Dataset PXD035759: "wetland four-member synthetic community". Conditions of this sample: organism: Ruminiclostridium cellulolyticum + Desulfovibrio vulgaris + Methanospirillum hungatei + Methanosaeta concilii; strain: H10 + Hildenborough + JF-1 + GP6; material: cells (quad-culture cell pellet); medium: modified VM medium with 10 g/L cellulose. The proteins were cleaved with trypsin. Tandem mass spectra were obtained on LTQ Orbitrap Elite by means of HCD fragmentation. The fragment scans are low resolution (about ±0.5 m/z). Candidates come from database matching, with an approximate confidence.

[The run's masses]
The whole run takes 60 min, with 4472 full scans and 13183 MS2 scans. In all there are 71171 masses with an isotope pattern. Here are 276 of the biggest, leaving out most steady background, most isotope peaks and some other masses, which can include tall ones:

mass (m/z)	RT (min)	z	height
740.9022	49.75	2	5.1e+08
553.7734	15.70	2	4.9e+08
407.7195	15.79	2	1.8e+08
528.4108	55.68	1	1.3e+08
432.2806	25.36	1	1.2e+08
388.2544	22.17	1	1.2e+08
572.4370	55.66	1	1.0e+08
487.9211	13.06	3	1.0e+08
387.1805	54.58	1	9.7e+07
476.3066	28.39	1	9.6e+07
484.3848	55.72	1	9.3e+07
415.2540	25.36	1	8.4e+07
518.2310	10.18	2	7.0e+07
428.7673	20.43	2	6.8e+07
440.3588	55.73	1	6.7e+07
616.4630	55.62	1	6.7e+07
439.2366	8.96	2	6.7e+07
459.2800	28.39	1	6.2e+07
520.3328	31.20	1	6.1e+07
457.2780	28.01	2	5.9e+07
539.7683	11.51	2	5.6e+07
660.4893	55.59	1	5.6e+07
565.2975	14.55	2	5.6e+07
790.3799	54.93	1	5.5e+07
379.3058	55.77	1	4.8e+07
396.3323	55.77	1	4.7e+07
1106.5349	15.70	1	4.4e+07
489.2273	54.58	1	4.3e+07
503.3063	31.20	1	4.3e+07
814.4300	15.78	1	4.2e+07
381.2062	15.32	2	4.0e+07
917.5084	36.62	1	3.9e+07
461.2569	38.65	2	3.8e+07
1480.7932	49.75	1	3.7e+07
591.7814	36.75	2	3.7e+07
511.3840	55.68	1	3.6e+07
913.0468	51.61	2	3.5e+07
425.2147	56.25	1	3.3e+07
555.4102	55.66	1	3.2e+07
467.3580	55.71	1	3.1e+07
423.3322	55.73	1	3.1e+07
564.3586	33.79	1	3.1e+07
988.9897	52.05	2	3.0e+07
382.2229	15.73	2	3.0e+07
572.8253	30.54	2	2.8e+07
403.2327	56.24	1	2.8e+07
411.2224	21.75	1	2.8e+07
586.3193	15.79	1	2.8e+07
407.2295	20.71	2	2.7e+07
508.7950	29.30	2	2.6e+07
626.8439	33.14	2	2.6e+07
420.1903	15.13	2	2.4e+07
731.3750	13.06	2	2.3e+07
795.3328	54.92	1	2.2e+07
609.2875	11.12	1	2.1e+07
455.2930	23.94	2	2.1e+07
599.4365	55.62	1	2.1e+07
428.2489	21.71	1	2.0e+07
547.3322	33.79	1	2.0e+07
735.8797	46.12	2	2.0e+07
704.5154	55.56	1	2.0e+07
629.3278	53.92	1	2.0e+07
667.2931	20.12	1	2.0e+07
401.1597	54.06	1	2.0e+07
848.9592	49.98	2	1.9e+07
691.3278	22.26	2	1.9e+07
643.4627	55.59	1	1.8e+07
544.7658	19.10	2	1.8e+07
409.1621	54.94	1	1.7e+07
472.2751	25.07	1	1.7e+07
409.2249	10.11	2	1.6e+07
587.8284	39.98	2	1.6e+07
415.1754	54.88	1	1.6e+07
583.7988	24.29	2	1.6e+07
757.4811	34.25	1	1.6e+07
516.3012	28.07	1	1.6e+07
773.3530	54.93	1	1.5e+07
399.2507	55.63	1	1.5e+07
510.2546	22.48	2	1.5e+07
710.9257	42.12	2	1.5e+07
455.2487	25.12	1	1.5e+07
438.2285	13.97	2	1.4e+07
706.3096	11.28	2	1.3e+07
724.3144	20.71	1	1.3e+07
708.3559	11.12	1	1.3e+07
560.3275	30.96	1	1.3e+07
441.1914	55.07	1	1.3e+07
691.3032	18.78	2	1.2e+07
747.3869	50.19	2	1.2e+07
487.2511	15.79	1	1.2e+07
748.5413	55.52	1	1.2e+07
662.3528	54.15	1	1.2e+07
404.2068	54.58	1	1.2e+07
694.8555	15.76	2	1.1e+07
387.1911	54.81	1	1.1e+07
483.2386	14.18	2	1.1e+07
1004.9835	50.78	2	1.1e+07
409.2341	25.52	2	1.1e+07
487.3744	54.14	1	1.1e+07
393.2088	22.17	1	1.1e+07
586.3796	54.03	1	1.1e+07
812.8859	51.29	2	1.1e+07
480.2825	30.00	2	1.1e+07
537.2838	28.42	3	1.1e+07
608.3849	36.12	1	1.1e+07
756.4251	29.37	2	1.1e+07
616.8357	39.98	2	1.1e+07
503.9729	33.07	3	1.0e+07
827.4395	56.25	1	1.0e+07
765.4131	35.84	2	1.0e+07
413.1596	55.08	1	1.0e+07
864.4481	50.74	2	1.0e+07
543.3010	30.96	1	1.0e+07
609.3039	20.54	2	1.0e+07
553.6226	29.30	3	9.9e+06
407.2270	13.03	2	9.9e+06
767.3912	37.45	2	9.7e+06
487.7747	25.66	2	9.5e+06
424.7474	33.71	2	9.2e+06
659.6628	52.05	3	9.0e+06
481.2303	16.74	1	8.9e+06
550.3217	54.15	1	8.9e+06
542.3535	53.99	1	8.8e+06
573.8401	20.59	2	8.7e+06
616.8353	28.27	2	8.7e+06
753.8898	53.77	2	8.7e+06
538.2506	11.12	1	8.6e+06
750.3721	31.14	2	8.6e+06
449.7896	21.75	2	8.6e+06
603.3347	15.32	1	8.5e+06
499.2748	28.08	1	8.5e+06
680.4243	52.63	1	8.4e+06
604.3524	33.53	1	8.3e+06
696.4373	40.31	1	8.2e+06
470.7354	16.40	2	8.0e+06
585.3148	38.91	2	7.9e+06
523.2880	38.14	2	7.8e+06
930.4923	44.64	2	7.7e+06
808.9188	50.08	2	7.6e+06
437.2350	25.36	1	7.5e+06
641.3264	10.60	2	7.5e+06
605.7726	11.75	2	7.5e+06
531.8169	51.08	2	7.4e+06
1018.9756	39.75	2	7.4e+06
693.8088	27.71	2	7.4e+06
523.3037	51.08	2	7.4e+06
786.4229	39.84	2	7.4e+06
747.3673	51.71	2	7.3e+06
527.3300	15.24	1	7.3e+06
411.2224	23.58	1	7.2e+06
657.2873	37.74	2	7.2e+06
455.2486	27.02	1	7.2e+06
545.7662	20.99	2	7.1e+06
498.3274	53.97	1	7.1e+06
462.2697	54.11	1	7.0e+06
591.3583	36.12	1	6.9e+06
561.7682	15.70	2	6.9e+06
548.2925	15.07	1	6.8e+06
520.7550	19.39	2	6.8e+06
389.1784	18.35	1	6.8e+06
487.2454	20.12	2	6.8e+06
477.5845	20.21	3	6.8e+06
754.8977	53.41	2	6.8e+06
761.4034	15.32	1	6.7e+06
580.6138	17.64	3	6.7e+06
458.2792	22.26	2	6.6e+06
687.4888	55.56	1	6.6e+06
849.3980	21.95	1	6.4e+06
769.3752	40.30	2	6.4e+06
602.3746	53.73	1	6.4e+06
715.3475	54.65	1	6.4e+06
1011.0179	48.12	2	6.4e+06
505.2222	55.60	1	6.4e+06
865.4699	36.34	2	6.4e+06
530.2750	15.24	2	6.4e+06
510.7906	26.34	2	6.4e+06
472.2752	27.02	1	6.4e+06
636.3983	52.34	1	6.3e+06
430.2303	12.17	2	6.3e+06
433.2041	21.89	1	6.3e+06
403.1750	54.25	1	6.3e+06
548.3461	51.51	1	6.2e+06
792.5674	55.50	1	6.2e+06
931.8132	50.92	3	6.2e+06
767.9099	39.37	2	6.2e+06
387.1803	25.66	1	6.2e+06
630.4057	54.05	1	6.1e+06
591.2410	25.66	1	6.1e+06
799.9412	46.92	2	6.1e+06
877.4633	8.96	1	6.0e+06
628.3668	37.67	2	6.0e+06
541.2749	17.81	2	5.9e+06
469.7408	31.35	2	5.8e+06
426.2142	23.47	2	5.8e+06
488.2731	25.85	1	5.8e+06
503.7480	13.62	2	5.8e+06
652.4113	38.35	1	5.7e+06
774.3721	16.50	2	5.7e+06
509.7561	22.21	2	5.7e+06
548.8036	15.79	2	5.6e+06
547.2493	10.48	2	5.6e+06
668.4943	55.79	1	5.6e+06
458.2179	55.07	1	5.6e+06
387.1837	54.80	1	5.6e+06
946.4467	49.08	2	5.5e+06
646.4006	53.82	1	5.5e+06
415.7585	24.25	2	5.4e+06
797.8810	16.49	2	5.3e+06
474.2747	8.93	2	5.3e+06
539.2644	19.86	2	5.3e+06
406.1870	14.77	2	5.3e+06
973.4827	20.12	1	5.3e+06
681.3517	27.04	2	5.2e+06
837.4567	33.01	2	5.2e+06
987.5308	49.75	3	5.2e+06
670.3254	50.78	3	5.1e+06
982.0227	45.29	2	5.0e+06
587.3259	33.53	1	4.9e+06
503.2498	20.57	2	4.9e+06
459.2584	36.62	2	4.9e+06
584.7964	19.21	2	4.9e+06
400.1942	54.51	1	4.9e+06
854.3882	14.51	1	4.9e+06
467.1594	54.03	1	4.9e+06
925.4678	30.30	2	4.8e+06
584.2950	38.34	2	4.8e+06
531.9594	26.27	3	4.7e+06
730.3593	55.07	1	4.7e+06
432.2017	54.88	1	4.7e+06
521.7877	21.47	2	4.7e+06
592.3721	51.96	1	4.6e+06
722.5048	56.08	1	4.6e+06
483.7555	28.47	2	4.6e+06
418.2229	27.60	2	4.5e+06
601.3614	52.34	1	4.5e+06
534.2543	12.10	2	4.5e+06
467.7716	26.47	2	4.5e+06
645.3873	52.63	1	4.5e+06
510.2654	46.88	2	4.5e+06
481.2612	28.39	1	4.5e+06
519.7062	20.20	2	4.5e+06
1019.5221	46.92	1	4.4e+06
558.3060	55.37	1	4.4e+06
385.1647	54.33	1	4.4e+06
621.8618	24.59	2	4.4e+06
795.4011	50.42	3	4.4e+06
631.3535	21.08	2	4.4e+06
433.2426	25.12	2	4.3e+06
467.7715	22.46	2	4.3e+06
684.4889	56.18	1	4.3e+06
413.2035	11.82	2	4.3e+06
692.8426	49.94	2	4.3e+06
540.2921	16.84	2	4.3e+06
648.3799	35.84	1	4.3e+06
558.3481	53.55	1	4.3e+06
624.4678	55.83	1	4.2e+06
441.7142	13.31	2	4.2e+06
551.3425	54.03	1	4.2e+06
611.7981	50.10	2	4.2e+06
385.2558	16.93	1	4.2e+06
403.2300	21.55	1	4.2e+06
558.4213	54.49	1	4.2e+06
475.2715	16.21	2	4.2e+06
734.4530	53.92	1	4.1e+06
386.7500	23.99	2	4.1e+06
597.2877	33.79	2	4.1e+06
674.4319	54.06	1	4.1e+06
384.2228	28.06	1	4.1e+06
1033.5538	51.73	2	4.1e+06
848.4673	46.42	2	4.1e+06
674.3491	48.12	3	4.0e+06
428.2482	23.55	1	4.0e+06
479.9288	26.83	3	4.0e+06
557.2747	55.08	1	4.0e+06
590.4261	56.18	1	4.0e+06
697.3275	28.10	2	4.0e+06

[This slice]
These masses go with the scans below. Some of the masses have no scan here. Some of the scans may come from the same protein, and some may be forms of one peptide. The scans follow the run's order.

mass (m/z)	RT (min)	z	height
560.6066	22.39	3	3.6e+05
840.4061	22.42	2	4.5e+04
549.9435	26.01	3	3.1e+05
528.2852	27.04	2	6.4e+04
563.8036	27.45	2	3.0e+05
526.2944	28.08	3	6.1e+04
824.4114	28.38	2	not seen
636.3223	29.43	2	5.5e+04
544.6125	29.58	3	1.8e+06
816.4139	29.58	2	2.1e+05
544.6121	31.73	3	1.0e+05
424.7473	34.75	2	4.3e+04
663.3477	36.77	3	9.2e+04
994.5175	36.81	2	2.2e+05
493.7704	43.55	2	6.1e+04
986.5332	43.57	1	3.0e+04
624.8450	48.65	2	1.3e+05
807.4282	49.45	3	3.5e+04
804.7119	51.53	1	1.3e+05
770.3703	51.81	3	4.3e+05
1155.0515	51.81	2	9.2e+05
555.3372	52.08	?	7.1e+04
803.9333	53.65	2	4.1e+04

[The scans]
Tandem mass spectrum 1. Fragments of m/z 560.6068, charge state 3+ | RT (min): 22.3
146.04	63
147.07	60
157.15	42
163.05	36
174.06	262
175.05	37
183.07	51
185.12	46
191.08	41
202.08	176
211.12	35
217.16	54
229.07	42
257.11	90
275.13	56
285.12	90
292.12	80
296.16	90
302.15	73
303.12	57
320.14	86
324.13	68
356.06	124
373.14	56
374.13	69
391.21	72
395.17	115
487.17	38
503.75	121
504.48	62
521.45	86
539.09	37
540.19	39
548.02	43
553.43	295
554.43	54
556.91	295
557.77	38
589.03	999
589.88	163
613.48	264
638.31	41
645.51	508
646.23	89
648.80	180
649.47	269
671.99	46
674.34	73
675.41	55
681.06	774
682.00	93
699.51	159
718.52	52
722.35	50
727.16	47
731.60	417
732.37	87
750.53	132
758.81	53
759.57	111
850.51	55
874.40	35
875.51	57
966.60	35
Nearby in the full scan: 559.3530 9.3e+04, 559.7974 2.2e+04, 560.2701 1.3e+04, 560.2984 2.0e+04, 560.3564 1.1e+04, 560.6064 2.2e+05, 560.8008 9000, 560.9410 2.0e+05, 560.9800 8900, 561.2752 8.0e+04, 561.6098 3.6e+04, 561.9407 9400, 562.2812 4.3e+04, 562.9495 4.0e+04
Ions assigned: y3 at 395.17, y5 at 638.31, y7 at 850.51, y8^2 at 503.75, y9^2 at 553.43, y10^2 at 589.03, y11^2 at 645.51, y12^2 at 681.06, y13^2 at 731.60, b2 at 320.14, b3 at 391.21, b6 at 674.34, b2-18 at 302.15, b3-18 at 373.14, a1 at 191.08, a2 at 292.12
Rank 1: W(diox)TALAVRPDQDTM(ox)K [probable]
Protein: Glucanase (Ccel_0732, B8I7V4)

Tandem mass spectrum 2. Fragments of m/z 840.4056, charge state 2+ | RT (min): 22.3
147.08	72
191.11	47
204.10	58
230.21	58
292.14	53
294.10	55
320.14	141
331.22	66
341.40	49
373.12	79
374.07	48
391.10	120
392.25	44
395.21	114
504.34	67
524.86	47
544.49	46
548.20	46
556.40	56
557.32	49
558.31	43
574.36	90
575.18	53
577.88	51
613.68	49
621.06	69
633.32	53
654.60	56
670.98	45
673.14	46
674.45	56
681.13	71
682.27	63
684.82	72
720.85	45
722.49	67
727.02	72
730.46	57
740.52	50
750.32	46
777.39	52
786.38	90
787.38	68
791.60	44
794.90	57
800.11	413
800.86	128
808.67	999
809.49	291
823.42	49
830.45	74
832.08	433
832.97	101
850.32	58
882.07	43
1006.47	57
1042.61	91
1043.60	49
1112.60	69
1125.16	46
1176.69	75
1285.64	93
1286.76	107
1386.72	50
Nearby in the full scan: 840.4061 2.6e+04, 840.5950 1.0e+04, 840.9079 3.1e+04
Same neutral mass as scan 1, in a different charge state and at about the same time. Shared peaks include scan 1's b2, b3, b6, y3 and y7.
Ions assigned: y1 at 147.08, y2 at 294.10, y3 at 395.21, y7 at 850.32, y8 at 1006.47, y10 at 1176.69, b2 at 320.14, b3 at 391.10, b4 at 504.34, b6 at 674.45, b7 at 830.45, b9 at 1042.61, b11 at 1285.64, b12 at 1386.72, b3-18 at 373.12, a1 at 191.11, a2 at 292.14, b3 isotope at 392.25, b9 isotope at 1043.60
Rank 1: W(diox)TALAVRPDQDTM(ox)K [probable]
Protein: Glucanase (Ccel_0732, B8I7V4)

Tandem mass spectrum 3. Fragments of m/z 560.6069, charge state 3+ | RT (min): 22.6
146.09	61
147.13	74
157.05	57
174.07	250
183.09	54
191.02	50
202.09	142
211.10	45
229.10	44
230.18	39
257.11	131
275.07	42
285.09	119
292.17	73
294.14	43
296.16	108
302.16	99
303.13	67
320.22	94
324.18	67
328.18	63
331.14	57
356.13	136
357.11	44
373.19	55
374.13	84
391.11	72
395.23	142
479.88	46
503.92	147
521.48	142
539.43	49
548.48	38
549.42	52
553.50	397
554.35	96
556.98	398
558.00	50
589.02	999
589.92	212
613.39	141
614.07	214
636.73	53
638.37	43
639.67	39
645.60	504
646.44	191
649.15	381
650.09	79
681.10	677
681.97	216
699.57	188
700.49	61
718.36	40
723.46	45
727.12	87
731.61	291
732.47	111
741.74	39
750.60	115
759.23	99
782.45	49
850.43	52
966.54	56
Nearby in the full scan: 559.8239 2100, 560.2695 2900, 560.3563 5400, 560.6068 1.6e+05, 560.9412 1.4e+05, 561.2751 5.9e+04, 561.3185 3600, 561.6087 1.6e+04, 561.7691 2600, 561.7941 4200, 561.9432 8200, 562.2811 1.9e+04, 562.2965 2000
The same precursor as scan 1 and at about the same time. Shared peaks include that scan's y5, y7, y8^2, y9^2, y10^2, y11^2, y12^2 and y13^2.
Ions assigned: y1 at 147.13, y2 at 294.14, y3 at 395.23, y5 at 638.37, y7 at 850.43, y8^2 at 503.92, y9^2 at 553.50, y10^2 at 589.02, y11^2 at 645.60, y12^2 at 681.10, y13^2 at 731.61, b2 at 320.22, b3 at 391.11, b2-18 at 302.16, b3-18 at 373.19, a1 at 191.02, a2 at 292.17
Rank 1: W(diox)TALAVRPDQDTM(ox)K [probable]
Protein: Glucanase (Ccel_0732, B8I7V4)

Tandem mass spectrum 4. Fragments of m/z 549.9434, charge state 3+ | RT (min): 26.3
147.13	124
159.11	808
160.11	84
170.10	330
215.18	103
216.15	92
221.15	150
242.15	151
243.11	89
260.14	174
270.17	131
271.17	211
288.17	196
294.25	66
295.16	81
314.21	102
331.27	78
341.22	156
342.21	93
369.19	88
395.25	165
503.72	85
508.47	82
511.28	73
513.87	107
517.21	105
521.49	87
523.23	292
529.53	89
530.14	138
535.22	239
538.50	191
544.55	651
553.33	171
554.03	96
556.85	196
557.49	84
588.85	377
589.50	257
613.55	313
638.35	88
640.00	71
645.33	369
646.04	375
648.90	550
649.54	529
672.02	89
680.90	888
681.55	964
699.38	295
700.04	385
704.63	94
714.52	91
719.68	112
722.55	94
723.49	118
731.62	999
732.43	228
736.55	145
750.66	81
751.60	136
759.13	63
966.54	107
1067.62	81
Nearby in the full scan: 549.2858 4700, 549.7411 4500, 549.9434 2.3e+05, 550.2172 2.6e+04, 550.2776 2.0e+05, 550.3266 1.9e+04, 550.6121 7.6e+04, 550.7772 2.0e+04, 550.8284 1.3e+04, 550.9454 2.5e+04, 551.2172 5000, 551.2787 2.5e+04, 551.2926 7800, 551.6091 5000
Compared with scan 2, the neutral mass is about 31.99 Da lighter. Shared peaks include scan 2's y1, y2 and y3. Shifted by that mass: scan 2's b2 to 288.17.
Ions assigned: y1 at 147.13, y2 at 294.25, y3 at 395.25, y5 at 638.35, y8^2 at 503.72, y9^2 at 553.33, y10^2 at 588.85, y11^2 at 645.33, y12^2 at 680.90, y13^2 at 731.62, b2 at 288.17, b13^2 at 751.60, b2-18 at 270.17, b3-18 at 341.22, a2 at 260.14, a3 at 331.27, W immonium at 159.11
Rank 1: WTALAVRPDQDTM(ox)K [confident]
Protein: Glucanase (Ccel_0732, B8I7V4)

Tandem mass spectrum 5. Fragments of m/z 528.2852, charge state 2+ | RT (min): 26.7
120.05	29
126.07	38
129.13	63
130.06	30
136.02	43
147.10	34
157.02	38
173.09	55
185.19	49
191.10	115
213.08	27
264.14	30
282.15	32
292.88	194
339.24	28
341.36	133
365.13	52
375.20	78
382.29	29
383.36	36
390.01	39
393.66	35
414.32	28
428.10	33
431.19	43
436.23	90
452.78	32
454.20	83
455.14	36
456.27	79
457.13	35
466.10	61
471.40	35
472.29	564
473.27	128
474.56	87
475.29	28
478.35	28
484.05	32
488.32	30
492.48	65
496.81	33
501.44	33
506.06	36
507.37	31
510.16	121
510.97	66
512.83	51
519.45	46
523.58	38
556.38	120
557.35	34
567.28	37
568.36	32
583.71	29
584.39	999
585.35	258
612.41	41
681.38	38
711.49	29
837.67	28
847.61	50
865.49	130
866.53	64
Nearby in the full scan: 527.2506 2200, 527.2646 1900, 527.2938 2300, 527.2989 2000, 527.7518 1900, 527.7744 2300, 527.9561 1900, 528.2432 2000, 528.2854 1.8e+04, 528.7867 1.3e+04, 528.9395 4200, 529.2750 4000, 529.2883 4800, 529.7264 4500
Ions assigned: y2 at 191.10, y4 at 375.20, y5 at 472.29, b3 at 456.27, b4 at 584.39, b4^2 at 292.88, b5 at 681.38, b5^2 at 341.36, b7 at 865.49, y2-18 at 173.09, y5-18 at 454.20, b4-17 at 567.28, a1 at 129.13, a4 at 556.38, y5 isotope at 473.27, b4 isotope at 585.35, b7 isotope at 866.53
Rank 1: RWLQPPSTA [confident]
Protein: Glucanase (Ccel_0732, B8I7V4)

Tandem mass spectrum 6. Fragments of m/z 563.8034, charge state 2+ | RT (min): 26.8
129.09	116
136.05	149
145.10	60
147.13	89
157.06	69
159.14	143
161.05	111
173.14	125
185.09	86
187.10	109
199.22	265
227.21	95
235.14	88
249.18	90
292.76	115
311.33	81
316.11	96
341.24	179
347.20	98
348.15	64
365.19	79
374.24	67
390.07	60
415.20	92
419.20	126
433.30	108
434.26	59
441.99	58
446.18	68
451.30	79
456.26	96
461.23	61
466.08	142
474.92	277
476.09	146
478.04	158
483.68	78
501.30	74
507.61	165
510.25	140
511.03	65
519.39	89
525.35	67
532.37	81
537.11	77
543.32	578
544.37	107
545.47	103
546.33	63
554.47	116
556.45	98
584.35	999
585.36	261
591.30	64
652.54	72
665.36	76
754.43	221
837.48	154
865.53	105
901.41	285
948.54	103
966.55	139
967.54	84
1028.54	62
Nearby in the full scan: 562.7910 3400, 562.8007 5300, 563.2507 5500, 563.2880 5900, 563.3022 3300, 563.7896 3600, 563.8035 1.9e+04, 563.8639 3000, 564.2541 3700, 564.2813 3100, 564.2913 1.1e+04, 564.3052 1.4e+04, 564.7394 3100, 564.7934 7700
Against scan 5, the neutral mass is about 71.04 Da heavier. Shared peaks include that scan's b3, b4 and b7. Moved by the same mass: that scan's y4 to 446.18 (y5 here), y5 to 543.32 (y6 here).
Ions assigned: y2 at 161.05, y5 at 446.18, y6 at 543.32, b3 at 456.26, b4 at 584.35, b7 at 865.53, b8 at 966.55, y6-18 at 525.35, b8-18 at 948.54, a1 at 129.09, a4 at 556.45, W immonium at 159.14, y6 isotope at 544.37, b4 isotope at 585.36, b8 isotope at 967.54
Rank 1: RWLQPPSTAA [confident]
Protein: Glucanase (Ccel_0732, B8I7V4)

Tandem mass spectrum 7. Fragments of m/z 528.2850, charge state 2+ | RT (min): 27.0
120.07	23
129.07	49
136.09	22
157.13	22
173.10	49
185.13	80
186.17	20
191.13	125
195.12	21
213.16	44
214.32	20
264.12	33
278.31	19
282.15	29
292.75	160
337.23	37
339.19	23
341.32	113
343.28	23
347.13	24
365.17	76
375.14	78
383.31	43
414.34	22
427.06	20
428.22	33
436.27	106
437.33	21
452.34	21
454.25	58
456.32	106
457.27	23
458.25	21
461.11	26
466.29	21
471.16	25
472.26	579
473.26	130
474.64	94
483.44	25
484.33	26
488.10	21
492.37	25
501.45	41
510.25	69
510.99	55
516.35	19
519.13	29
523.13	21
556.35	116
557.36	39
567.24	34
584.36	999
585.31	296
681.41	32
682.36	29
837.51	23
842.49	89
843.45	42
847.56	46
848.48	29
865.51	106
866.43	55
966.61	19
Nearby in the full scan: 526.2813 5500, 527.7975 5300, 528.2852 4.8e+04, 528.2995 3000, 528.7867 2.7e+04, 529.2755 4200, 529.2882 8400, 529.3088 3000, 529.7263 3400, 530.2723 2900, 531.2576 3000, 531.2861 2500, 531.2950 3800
The same precursor as scan 5 and at about the same time. Recurring here: that scan's b4, b4^2, b5, b5^2, b7, y2, y4 and y5.
Ions assigned: y2 at 191.13, y4 at 375.14, y5 at 472.26, b2 at 343.28, b3 at 456.32, b4 at 584.36, b4^2 at 292.75, b5 at 681.41, b5^2 at 341.32, b7 at 865.51, b8 at 966.61, y2-18 at 173.10, y5-18 at 454.25, b4-17 at 567.24, b7-18 at 847.56, a1 at 129.07, a3 at 428.22, a4 at 556.35, a7 at 837.51, b3 isotope at 457.27, y5 isotope at 473.26, b4 isotope at 585.31, b7 isotope at 866.43
Rank 1: RWLQPPSTA [confident]
Protein: Glucanase (Ccel_0732, B8I7V4)

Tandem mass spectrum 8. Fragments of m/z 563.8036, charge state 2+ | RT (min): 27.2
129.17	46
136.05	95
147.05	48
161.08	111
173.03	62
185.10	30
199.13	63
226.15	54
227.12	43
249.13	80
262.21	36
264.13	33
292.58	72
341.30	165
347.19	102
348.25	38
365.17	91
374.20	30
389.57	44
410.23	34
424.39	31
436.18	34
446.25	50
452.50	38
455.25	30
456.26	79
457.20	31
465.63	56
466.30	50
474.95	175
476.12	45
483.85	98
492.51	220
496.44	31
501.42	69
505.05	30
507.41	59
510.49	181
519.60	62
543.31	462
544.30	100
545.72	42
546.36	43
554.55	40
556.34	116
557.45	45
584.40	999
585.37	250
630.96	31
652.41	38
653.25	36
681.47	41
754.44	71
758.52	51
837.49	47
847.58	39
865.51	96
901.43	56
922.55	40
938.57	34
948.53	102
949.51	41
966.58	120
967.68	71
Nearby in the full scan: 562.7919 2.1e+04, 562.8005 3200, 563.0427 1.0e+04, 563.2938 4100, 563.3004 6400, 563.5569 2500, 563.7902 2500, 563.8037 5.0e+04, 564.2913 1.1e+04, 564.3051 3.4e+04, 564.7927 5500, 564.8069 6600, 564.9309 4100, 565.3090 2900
Same precursor as scan 6 and at about the same time. The peaks in common include that scan's b3, b4, b7, b8, y2, y5 and y6.
Ions assigned: y2 at 161.08, y3 at 262.21, y5 at 446.25, y6 at 543.31, b3 at 456.26, b4 at 584.40, b5 at 681.47, b5^2 at 341.30, b7 at 865.51, b8 at 966.58, b8^2 at 483.85, b7-18 at 847.58, b8-18 at 948.53, b8-18^2 at 474.95, b9-18^2 at 510.49, a1 at 129.17, a4 at 556.34, a7 at 837.49, a8 at 938.57, b3 isotope at 457.20, y6 isotope at 544.30, b4 isotope at 585.37, b8 isotope at 967.68
Rank 1: RWLQPPSTAA [confident]
Protein: Glucanase (Ccel_0732, B8I7V4)

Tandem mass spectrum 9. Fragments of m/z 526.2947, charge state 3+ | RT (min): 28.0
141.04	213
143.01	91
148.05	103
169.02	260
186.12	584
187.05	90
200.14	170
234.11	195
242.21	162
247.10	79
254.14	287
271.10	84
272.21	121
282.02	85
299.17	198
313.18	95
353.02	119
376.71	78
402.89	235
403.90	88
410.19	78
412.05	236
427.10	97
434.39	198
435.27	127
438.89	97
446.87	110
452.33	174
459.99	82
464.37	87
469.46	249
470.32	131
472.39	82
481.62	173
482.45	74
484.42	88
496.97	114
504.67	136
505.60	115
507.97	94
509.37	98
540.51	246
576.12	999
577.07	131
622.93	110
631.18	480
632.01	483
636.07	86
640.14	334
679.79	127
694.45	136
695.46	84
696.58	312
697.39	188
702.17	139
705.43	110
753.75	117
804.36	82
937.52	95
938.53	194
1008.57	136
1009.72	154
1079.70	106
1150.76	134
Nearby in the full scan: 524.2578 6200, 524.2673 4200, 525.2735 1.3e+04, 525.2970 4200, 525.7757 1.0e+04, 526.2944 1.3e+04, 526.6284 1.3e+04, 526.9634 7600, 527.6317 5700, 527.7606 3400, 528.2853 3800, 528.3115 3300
Ions assigned: y2 at 234.11, y4 at 434.39, y6 at 694.45, y7^2 at 412.05, y8 at 937.52, y8^2 at 469.46, y9 at 1008.57, y9^2 at 504.67, y10 at 1079.70, y10^2 at 540.51, y11 at 1150.76, y11^2 at 576.12, y12^2 at 640.14, y13^2 at 696.58, y14^2 at 753.75, b2 at 186.12, b3 at 299.17, b4-17 at 410.19, a3 at 271.10, b4 or y12^3 at 427.10
Rank 1: ANIQAAADKFISISK [confident]
Protein: Glucanase (Ccel_0732, B8I7V4)

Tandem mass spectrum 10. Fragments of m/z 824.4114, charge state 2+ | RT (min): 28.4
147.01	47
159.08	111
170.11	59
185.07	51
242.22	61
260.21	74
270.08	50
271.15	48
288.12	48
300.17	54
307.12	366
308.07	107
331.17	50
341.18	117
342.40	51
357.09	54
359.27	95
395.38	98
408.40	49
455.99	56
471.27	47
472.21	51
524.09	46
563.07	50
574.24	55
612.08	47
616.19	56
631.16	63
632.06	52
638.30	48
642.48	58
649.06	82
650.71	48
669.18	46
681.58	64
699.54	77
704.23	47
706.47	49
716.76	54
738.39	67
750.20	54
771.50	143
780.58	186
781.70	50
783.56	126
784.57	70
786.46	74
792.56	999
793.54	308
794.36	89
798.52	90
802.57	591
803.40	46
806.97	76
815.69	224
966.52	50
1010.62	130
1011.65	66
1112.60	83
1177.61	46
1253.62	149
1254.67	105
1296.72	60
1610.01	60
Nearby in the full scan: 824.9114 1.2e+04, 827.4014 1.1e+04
Same neutral mass as scan 4, in a different charge state, but 2 min later. Recurring here: scan 4's b2, y3 and y5.
Ions assigned: y3 at 395.38, y5 at 638.30, b2 at 288.12, b3 at 359.27, b4 at 472.21, b6 at 642.48, b7 at 798.52, b9 at 1010.62, b11 at 1253.62, b2-18 at 270.08, b3-18 at 341.18, b7-18 at 780.58, a2 at 260.21, a3 at 331.17, prec-18^2 at 815.69, b7-18 isotope at 781.70, b9 isotope at 1011.65, b11 isotope at 1254.67
Rank 1: WTALAVRPDQDTM(ox)K [confident]
Protein: Glucanase (Ccel_0732, B8I7V4)

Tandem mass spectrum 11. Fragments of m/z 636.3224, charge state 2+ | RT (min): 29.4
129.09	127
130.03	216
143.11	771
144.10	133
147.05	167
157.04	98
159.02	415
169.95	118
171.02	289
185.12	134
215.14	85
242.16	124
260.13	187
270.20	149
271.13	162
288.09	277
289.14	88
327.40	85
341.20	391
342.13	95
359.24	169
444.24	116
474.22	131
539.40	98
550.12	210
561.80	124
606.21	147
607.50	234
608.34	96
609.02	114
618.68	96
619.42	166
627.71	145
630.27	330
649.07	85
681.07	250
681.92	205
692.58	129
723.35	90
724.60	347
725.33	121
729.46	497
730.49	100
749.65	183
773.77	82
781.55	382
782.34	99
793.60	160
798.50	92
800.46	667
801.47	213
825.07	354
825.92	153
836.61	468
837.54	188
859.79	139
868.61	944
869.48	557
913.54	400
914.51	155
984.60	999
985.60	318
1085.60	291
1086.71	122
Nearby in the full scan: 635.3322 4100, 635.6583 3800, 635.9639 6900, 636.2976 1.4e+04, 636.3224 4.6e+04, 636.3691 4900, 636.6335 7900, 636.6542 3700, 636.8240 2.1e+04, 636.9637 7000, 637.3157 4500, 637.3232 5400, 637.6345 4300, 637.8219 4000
Relative to scan 10, this peptide measures about 376.18 Da lighter. The peaks in common include that scan's b2, b3 and b7.
Ions assigned: y4 at 474.22, y5 at 630.27, y6 at 729.46, y7 at 800.46, y8 at 913.54, y9 at 984.60, y10 at 1085.60, b2 at 288.09, b3 at 359.24, b7 at 798.50, b2-18 at 270.20, b3-18 at 341.20, a2 at 260.13, a4 at 444.24, y6 isotope at 730.49, y7 isotope at 801.47, y8 isotope at 914.51, y9 isotope at 985.60, y10 isotope at 1086.71
Rank 1: WTALAVRPDQD [confident]
Protein: Glucanase (Ccel_0732, B8I7V4)

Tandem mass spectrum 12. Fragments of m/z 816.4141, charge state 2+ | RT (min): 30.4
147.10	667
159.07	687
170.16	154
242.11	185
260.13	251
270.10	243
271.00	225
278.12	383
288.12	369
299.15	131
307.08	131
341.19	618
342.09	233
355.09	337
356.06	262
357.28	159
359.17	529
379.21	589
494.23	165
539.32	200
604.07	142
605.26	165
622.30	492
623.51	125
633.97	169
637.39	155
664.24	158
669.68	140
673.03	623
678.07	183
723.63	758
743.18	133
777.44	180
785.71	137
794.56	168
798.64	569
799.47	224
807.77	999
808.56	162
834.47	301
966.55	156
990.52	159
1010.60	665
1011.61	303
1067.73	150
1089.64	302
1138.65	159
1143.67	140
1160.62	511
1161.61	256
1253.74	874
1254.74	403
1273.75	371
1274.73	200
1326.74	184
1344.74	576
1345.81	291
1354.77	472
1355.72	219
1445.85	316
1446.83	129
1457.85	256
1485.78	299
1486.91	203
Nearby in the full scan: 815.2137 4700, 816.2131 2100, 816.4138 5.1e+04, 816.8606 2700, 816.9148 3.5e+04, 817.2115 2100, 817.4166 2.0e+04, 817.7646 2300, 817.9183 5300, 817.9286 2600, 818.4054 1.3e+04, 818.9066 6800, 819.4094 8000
Relative to scan 10, the neutral mass is about 15.99 Da lighter. The peaks in common include that scan's b2, b3, b7, b9 and b11. Moved by the same mass: scan 10's y3 to 379.21, y5 to 622.30.
Ions assigned: y1 at 147.10, y2 at 278.12, y3 at 379.21, y4 at 494.23, y5 at 622.30, y7 at 834.47, y8 at 990.52, y9 at 1089.64, y10 at 1160.62, y11 at 1273.75, y11^2 at 637.39, y12 at 1344.74, y12^2 at 673.03, y13 at 1445.85, y13^2 at 723.63, b2 at 288.12, b3 at 359.17, b7 at 798.64, b9 at 1010.60, b10 at 1138.65, b11 at 1253.74, b12 at 1354.77, b12^2 at 678.07, b13 at 1485.78, y5-17 at 605.26, y10-17 at 1143.67, b2-18 at 270.10, b3-18 at 341.19, a2 or y2-18 at 260.13, y12-18 or a12 at 1326.74, prec-18^2 at 807.77, b7 isotope at 799.47, b9 isotope at 1011.61, y10 isotope at 1161.61, b11 isotope at 1254.74, y11 isotope at 1274.73, y12 isotope at 1345.81, b12 isotope at 1355.72, y13 isotope at 1446.83, b13 isotope at 1486.91
Rank 1: WTALAVRPDQDTMK [confident]
Protein: Glucanase (Ccel_0732, B8I7V4)

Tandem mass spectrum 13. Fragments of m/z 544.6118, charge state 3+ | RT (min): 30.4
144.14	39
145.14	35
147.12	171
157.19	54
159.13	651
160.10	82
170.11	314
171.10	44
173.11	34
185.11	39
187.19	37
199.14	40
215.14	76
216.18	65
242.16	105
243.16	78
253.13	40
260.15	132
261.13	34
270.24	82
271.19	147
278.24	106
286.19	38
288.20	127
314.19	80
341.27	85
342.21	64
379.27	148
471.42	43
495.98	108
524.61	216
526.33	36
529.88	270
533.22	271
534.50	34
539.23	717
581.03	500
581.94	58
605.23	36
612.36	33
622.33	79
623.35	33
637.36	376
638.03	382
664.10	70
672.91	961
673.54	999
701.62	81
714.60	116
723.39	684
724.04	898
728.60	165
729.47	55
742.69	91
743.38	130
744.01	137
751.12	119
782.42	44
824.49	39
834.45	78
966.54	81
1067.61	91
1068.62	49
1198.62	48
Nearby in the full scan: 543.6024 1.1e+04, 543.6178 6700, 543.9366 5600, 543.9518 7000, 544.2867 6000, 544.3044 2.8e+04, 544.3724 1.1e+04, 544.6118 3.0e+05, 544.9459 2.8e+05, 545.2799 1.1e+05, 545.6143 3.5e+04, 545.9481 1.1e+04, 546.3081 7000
The same neutral mass as scan 12, in a different charge state and at about the same time. Recurring here: scan 12's y1, y2, y3, y5, y7, y11^2, y12^2 and y13^2.
Ions assigned: y1 at 147.12, y2 at 278.24, y3 at 379.27, y5 at 622.33, y7 at 834.45, y8^2 at 495.98, y10^2 at 581.03, y11^2 at 637.36, y12^2 at 672.91, y13^2 at 723.39, b2 at 288.20, b13^2 at 743.38, y5-17 at 605.23, y13-18^2 at 714.60, b2-18 at 270.24, b3-18 at 341.27, a2 or y2-18 at 260.15, W immonium at 159.13, y5 isotope at 623.35
Rank 1: WTALAVRPDQDTMK [confident]
Protein: Glucanase (Ccel_0732, B8I7V4)

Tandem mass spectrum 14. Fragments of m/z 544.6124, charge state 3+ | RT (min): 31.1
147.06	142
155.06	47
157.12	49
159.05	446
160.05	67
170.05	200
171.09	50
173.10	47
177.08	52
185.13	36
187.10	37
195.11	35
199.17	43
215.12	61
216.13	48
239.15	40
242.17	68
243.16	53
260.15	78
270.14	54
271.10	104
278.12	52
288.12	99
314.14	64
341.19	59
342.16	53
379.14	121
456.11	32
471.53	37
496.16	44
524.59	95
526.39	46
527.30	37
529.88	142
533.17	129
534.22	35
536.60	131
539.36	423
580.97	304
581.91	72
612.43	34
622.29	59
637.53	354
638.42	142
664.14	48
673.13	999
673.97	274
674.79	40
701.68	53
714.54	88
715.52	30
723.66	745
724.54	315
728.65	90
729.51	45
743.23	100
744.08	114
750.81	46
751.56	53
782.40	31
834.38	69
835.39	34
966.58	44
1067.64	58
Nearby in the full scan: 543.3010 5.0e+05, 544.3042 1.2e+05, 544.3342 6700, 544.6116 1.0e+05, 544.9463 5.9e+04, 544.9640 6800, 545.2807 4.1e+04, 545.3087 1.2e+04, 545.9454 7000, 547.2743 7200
Same neutral mass as scan 12, at another charge. Recurring here: that scan's y1, y2, y3, y5, y7, y11^2, y12^2 and y13^2.
Ions assigned: y1 at 147.06, y2 at 278.12, y3 at 379.14, y5 at 622.29, y7 at 834.38, y10^2 at 580.97, y11^2 at 637.53, y12^2 at 673.13, y13^2 at 723.66, b2 at 288.12, b13^2 at 743.23, y13-18^2 at 714.54, b2-18 at 270.14, b2-17 at 271.10, b3-18 at 341.19, y9-18^2 or y9-17^2 at 536.60, W immonium at 159.05, y7 isotope at 835.39
Rank 1: WTALAVRPDQDTMK [confident]
Protein: Glucanase (Ccel_0732, B8I7V4)

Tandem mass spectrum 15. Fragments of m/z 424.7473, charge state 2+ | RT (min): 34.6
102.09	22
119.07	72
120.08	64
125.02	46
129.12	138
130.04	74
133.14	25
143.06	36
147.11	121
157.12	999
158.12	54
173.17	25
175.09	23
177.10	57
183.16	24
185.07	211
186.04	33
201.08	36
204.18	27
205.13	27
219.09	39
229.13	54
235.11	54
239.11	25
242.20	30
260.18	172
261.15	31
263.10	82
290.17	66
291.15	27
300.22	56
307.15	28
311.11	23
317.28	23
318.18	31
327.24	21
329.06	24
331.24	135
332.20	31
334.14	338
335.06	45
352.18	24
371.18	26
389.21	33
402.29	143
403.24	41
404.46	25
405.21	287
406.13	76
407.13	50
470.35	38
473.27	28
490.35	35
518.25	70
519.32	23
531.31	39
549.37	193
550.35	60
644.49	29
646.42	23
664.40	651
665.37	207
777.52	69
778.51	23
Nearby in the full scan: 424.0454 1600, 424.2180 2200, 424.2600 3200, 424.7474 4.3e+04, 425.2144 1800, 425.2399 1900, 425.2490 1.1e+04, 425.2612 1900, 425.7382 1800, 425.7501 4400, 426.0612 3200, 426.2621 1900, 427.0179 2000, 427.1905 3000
Ions assigned: y1 at 147.11, y2 at 260.18, y3 at 331.24, y4 at 402.29, y5 at 549.37, y6 at 664.40, y7 at 777.52, b2 at 185.07, b3 at 300.22, b5 at 518.25, y1-18 at 129.12, y2-18 at 242.20, y6-18 at 646.42, a2 at 157.12, y4 isotope at 403.24, b5 isotope at 519.32, y5 isotope at 550.35, y6 isotope at 665.37, y7 isotope at 778.51
Rank 1: ALDFAALK [confident]
Protein: Glucanase (Ccel_0732, B8I7V4)

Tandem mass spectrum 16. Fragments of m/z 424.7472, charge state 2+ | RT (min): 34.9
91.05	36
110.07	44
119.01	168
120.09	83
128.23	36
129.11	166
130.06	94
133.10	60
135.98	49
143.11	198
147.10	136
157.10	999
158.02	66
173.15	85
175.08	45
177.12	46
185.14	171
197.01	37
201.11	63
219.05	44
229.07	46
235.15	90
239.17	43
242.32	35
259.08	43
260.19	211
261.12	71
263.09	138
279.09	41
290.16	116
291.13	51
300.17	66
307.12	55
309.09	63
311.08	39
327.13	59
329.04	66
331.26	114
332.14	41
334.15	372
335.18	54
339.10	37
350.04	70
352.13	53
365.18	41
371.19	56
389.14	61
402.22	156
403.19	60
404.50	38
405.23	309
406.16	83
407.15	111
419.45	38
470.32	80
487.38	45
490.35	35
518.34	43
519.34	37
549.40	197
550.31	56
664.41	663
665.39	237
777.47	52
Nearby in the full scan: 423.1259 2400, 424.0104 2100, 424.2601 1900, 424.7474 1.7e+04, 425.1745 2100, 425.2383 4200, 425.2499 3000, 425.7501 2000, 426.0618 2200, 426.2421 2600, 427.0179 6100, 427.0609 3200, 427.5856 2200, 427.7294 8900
Same precursor as scan 15 and at about the same time. Shared peaks include scan 15's b5, y1, y2, y3, y4, y5, y6 and y7.
Ions assigned: y1 at 147.10, y2 at 260.19, y3 at 331.26, y4 at 402.22, y5 at 549.40, y6 at 664.41, y7 at 777.47, b2 at 185.14, b3 at 300.17, b5 at 518.34, y1-18 at 129.11, a2 at 157.10, F immonium at 120.09, y4 isotope at 403.19, y5 isotope at 550.31, y6 isotope at 665.39
Rank 1: ALDFAALK [confident]
Protein: Glucanase (Ccel_0732, B8I7V4)

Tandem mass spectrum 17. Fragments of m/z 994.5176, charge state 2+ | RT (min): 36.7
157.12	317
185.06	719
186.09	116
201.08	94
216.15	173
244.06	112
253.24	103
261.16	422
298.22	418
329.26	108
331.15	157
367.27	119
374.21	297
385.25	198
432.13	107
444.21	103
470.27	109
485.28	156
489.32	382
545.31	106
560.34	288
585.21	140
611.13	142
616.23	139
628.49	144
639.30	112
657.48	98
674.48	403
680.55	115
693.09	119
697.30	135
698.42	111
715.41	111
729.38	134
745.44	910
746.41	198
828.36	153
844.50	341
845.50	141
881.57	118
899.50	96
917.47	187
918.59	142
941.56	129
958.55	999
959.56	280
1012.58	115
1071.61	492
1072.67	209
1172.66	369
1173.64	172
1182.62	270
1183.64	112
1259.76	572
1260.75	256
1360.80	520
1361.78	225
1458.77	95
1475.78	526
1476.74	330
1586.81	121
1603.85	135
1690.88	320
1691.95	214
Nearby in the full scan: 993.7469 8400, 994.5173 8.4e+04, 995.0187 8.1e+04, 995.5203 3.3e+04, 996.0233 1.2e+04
Ions assigned: y2 at 261.16, y3 at 374.21, y4 at 489.32, y5 at 560.34, y6 at 674.48, y7 at 745.44, y8 at 844.50, y9 at 958.55, y10 at 1071.61, y11 at 1172.66, y12 at 1259.76, y13 at 1360.80, y14 at 1475.78, y15 at 1603.85, y16 at 1690.88, b2 at 185.06, b3 at 298.22, b4 at 385.25, b6 at 628.49, b7 at 729.38, b9 at 917.47, y9-17 at 941.56, y14-17 at 1458.77, b4-18 at 367.27, b9-18 at 899.50, b10-18 at 1012.58, a2 at 157.12, a5 at 485.28, y15-17 or a16 at 1586.81, y7 isotope at 746.41, y8 isotope at 845.50, y9 isotope at 959.56, y10 isotope at 1072.67, y11 isotope at 1173.64, y12 isotope at 1260.75, y13 isotope at 1361.78, y14 isotope at 1476.74, y16 isotope at 1691.95
Rank 1: ALLSQDTSTINVANADINK [confident]
Protein: Glucanase (Ccel_0732, B8I7V4)

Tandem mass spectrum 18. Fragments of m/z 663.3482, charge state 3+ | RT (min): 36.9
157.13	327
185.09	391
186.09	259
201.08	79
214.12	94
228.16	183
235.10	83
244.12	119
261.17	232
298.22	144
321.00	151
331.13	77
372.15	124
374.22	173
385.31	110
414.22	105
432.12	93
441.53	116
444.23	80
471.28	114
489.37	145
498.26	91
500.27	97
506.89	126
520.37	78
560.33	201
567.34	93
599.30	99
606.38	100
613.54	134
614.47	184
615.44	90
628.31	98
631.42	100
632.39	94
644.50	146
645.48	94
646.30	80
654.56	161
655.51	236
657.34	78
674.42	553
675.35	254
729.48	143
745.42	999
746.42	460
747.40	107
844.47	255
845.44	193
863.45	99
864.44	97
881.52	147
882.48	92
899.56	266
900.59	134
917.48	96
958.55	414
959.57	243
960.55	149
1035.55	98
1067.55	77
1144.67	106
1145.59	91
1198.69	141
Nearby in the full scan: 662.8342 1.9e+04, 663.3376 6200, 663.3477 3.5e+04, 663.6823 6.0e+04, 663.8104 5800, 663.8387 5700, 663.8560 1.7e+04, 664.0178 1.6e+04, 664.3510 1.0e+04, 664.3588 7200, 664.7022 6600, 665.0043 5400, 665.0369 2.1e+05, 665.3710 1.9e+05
The same neutral mass as scan 17, at another charge and at about the same time. The peaks in common include that scan's y2, y3, y4, y5, y6, y7, y8 and y9.
Ions assigned: y2 at 261.17, y3 at 374.22, y4 at 489.37, y5 at 560.33, y6 at 674.42, y7 at 745.42, y8 at 844.47, y9 at 958.55, b2 at 185.09, b3 at 298.22, b4 at 385.31, b6 at 628.31, b9 at 917.48, b11 at 1144.67, y2-17 at 244.12, b10-18^2 at 506.89, b12-18^2 at 613.54, a2 at 157.13, b7 or y14-18^2 at 729.48, y6 isotope at 675.35, y7 isotope at 746.42, y9 isotope at 959.57, b11 isotope at 1145.59
Rank 1: ALLSQDTSTINVANADINK [confident]
Protein: Glucanase (Ccel_0732, B8I7V4)

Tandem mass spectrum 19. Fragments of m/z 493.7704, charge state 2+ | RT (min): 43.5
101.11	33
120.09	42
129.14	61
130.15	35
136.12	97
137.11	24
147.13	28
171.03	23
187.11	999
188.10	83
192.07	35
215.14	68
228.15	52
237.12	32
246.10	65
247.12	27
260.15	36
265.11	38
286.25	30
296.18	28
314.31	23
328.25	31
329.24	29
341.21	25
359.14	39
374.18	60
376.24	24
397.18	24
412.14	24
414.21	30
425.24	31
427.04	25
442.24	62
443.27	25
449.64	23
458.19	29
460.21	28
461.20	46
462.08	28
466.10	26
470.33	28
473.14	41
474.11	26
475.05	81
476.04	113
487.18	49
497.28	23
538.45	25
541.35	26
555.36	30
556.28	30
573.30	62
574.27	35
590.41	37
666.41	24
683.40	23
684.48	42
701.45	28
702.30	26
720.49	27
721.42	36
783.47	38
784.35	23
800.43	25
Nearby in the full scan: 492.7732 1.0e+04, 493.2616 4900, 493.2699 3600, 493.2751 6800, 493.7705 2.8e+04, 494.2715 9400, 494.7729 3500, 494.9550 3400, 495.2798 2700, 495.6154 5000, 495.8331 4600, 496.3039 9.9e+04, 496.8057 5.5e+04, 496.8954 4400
Ions assigned: y3 at 286.25, b2 at 215.14, b3 at 328.25, b4 at 442.24, b5 at 573.30, b6 at 701.45, b7 at 800.43, b4-17 at 425.24, b5-18 at 555.36, b6-18 at 683.40, b7-17 at 783.47, y2 or a2 at 187.11, b4 isotope at 443.27, b7-17 isotope at 784.35
Rank 1: TLLNMQVPA [confident]
Protein: Glucanase (Ccel_0732, B8I7V4)

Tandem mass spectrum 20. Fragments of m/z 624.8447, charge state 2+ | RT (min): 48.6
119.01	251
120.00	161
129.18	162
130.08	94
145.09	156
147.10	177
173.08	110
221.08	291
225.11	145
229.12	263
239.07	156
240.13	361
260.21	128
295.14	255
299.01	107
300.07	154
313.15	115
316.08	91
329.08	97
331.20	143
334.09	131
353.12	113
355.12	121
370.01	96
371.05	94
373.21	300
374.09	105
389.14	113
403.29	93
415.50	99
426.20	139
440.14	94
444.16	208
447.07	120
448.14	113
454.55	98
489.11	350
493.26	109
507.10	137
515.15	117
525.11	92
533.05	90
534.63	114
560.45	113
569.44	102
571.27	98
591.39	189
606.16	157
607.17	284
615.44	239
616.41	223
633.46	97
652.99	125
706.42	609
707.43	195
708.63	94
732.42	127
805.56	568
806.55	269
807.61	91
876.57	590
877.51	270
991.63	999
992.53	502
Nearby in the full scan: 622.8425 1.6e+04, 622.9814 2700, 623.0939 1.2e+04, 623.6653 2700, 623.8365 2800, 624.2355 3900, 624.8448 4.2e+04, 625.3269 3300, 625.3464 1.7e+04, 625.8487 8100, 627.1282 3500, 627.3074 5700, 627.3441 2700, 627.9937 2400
Ions assigned: y1 at 147.10, y2 at 260.21, y5 at 591.39, y6 at 706.42, y7 at 805.56, y7^2 at 403.29, y8 at 876.57, y9 at 991.63, b2 at 145.09, y1-18 at 129.18, b3-18 at 240.13, b4-18 at 355.12, b5-18 at 426.20, b4 or y3 at 373.21, b5 or y4 at 444.16, y6 isotope at 707.43, y7 isotope at 806.55, y8 isotope at 877.51, y9 isotope at 992.53
Rank 1: GSIDAVDFALLK [confident]
Protein: Glucanase (Ccel_0732, B8I7V4)

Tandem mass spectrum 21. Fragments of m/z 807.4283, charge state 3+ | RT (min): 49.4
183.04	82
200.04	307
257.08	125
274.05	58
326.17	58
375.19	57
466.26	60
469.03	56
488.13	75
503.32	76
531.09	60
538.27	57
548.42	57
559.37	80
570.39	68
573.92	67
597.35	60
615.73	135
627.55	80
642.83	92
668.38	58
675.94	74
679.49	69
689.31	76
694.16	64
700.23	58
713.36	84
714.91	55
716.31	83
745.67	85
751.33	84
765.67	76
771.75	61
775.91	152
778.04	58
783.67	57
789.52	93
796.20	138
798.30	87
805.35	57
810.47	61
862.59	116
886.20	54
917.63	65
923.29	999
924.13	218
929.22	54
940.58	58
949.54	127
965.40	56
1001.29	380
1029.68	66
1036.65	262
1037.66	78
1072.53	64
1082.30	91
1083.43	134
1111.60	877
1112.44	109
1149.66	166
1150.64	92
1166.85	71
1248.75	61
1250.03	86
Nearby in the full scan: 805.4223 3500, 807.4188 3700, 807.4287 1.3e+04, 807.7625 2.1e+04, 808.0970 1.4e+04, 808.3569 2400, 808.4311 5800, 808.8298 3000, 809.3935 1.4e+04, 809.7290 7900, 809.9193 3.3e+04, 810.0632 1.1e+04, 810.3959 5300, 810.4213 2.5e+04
Ions assigned: y5 at 503.32, y8 at 862.59, y9 at 949.54, y10 at 1036.65, y11 at 1149.66, y12 at 1248.75, y17^2 at 923.29, y19^2 at 1001.29, b2 at 200.04, b3 at 257.08, b2-17 at 183.04, b6-17 at 559.37, b12-18^2 at 627.55, y17^3 or y12-18^2 at 615.73, y10 isotope at 1037.66, y11 isotope at 1150.64
Rank 1: AQGYGVPLEEKVISSPFDASVVK [confident]
Protein: Glucanase (Ccel_0732, B8I7V4)

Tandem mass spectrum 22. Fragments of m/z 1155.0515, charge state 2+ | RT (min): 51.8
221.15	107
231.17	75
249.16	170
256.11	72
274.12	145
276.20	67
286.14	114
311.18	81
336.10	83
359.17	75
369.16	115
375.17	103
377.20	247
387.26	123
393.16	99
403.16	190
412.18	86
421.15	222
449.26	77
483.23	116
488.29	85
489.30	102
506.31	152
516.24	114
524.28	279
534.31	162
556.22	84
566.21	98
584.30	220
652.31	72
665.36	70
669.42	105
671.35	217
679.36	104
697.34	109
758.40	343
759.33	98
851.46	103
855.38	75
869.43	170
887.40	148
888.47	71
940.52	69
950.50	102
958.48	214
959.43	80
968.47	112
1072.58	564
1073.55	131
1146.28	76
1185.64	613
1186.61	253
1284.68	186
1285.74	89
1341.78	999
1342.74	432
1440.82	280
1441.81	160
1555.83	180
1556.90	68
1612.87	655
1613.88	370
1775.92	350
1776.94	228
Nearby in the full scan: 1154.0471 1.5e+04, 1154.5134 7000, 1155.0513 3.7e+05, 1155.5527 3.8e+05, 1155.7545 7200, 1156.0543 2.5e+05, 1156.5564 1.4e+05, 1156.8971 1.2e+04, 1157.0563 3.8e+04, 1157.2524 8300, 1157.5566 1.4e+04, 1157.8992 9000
Ions assigned: y2 at 276.20, y3 at 377.20, y4 at 524.28, y5 at 671.35, y6 at 758.40, y7 at 887.40, y8 at 958.48, y9 at 1072.58, y10 at 1185.64, y11 at 1284.68, y12 at 1341.78, y13 at 1440.82, y14 at 1555.83, y15 at 1612.87, y16 at 1775.92, b3 at 286.14, b4 at 387.26, b5 at 534.31, b6 at 697.34, b8 at 869.43, b9 at 968.47, y10-18^2 at 584.30, b4-18 at 369.16, b5-18 at 516.24, b6-18 at 679.36, b8-18 at 851.46, b9-18 at 950.50, a6 at 669.42, a5 or y4-18 at 506.31, prec-18^2 at 1146.28, y6 isotope at 759.33, y8 isotope at 959.43, y9 isotope at 1073.55, y10 isotope at 1186.61, y11 isotope at 1285.74, y12 isotope at 1342.74, y13 isotope at 1441.81, y14 isotope at 1556.90, y15 isotope at 1613.88, y16 isotope at 1776.94
Rank 1: IGDTFYGDVGVINAESFFTEK [confident]
Protein: NADH dehydrogenase (Ubiquinone) 24 kDa subunit (Ccel_2301, B8I4Y4)

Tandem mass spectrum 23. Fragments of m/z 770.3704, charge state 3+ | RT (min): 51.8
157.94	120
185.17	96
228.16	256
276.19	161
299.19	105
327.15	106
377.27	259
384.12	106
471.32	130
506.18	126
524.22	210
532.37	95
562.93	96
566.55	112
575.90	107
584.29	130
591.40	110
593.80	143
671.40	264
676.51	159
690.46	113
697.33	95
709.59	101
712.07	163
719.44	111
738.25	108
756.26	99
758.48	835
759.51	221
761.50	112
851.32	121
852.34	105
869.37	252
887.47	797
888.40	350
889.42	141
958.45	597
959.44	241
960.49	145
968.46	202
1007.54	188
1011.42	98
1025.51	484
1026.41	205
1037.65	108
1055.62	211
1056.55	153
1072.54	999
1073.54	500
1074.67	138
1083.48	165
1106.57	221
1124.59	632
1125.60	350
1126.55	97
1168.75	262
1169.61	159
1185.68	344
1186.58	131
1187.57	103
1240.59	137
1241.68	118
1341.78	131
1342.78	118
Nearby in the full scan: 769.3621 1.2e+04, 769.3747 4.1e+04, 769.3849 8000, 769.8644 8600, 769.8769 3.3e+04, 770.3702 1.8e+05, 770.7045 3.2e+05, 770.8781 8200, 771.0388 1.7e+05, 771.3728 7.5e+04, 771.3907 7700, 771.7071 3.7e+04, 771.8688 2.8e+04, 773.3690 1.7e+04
The same neutral mass as scan 22, in a different charge state and at about the same time. Recurring here: scan 22's y4, y5, y6, y7, y8, y9, y10 and y12.
Ions assigned: y2 at 276.19, y3 at 377.27, y4 at 524.22, y5 at 671.40, y6 at 758.48, y7 at 887.47, y8 at 958.45, y9 at 1072.54, y10 at 1185.68, y12 at 1341.78, b6 at 697.33, b8 at 869.37, b9 at 968.46, b10 at 1025.51, b11 at 1124.59, b11^2 at 562.93, b13^2 at 676.51, b8-18 at 851.32, b10-18 at 1007.54, b11-18 at 1106.57, b14^2 or y13-18^2 at 712.07, y6 isotope at 759.51, y7 isotope at 888.40, y8 isotope at 959.44, b10 isotope at 1026.41, y9 isotope at 1073.54, b11 isotope at 1125.60, y10 isotope at 1186.58, y12 isotope at 1342.78
Rank 1: IGDTFYGDVGVINAESFFTEK [confident]
Protein: NADH dehydrogenase (Ubiquinone) 24 kDa subunit (Ccel_2301, B8I4Y4)

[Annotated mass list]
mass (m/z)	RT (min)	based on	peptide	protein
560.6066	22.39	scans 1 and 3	W(diox)TALAVRPDQDTM(ox)K	Glucanase (B8I7V4)
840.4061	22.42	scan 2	W(diox)TALAVRPDQDTM(ox)K	Glucanase (B8I7V4)
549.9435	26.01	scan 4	WTALAVRPDQDTM(ox)K	Glucanase (B8I7V4)
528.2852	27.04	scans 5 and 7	RWLQPPSTA	Glucanase (B8I7V4)
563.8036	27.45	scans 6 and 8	RWLQPPSTAA	Glucanase (B8I7V4)
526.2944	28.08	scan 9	ANIQAAADKFISISK	Glucanase (B8I7V4)
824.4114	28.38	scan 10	WTALAVRPDQDTM(ox)K	Glucanase (B8I7V4)
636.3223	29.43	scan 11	WTALAVRPDQD	Glucanase (B8I7V4)
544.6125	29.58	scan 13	WTALAVRPDQDTMK	Glucanase (B8I7V4)
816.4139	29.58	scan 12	WTALAVRPDQDTMK	Glucanase (B8I7V4)
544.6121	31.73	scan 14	WTALAVRPDQDTMK	Glucanase (B8I7V4)
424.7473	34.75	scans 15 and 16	ALDFAALK	Glucanase (B8I7V4)
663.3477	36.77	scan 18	ALLSQDTSTINVANADINK	Glucanase (B8I7V4)
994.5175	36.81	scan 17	ALLSQDTSTINVANADINK	Glucanase (B8I7V4)
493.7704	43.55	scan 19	TLLNMQVPA	Glucanase (B8I7V4)
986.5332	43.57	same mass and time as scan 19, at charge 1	TLLNMQVPA	Glucanase (B8I7V4)
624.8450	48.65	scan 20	GSIDAVDFALLK	Glucanase (B8I7V4)
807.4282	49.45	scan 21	AQGYGVPLEEKVISSPFDASVVK	Glucanase (B8I7V4)
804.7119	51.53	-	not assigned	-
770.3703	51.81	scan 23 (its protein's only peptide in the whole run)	IGDTFYGDVGVINAESFFTEK	NADH dehydrogenase (Ubiquinone) 24 kDa subunit (B8I4Y4) (rests on one peptide)
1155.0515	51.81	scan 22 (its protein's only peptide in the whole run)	IGDTFYGDVGVINAESFFTEK	NADH dehydrogenase (Ubiquinone) 24 kDa subunit (B8I4Y4) (rests on one peptide)
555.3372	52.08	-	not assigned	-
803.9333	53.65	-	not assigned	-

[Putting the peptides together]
- Scans 1, 2, 3, 4, 5, 6, 7, 8, 9, 10, 11, 12, 13, 14, 15, 16, 17, 18, 19, 20 and 21: 10 peptides of Glucanase (Ccel_0732, B8I7V4). These scans cover residues 439-447, 464-487, 627-664, 836-843, 845-863 and 865-876 of its 885 residues.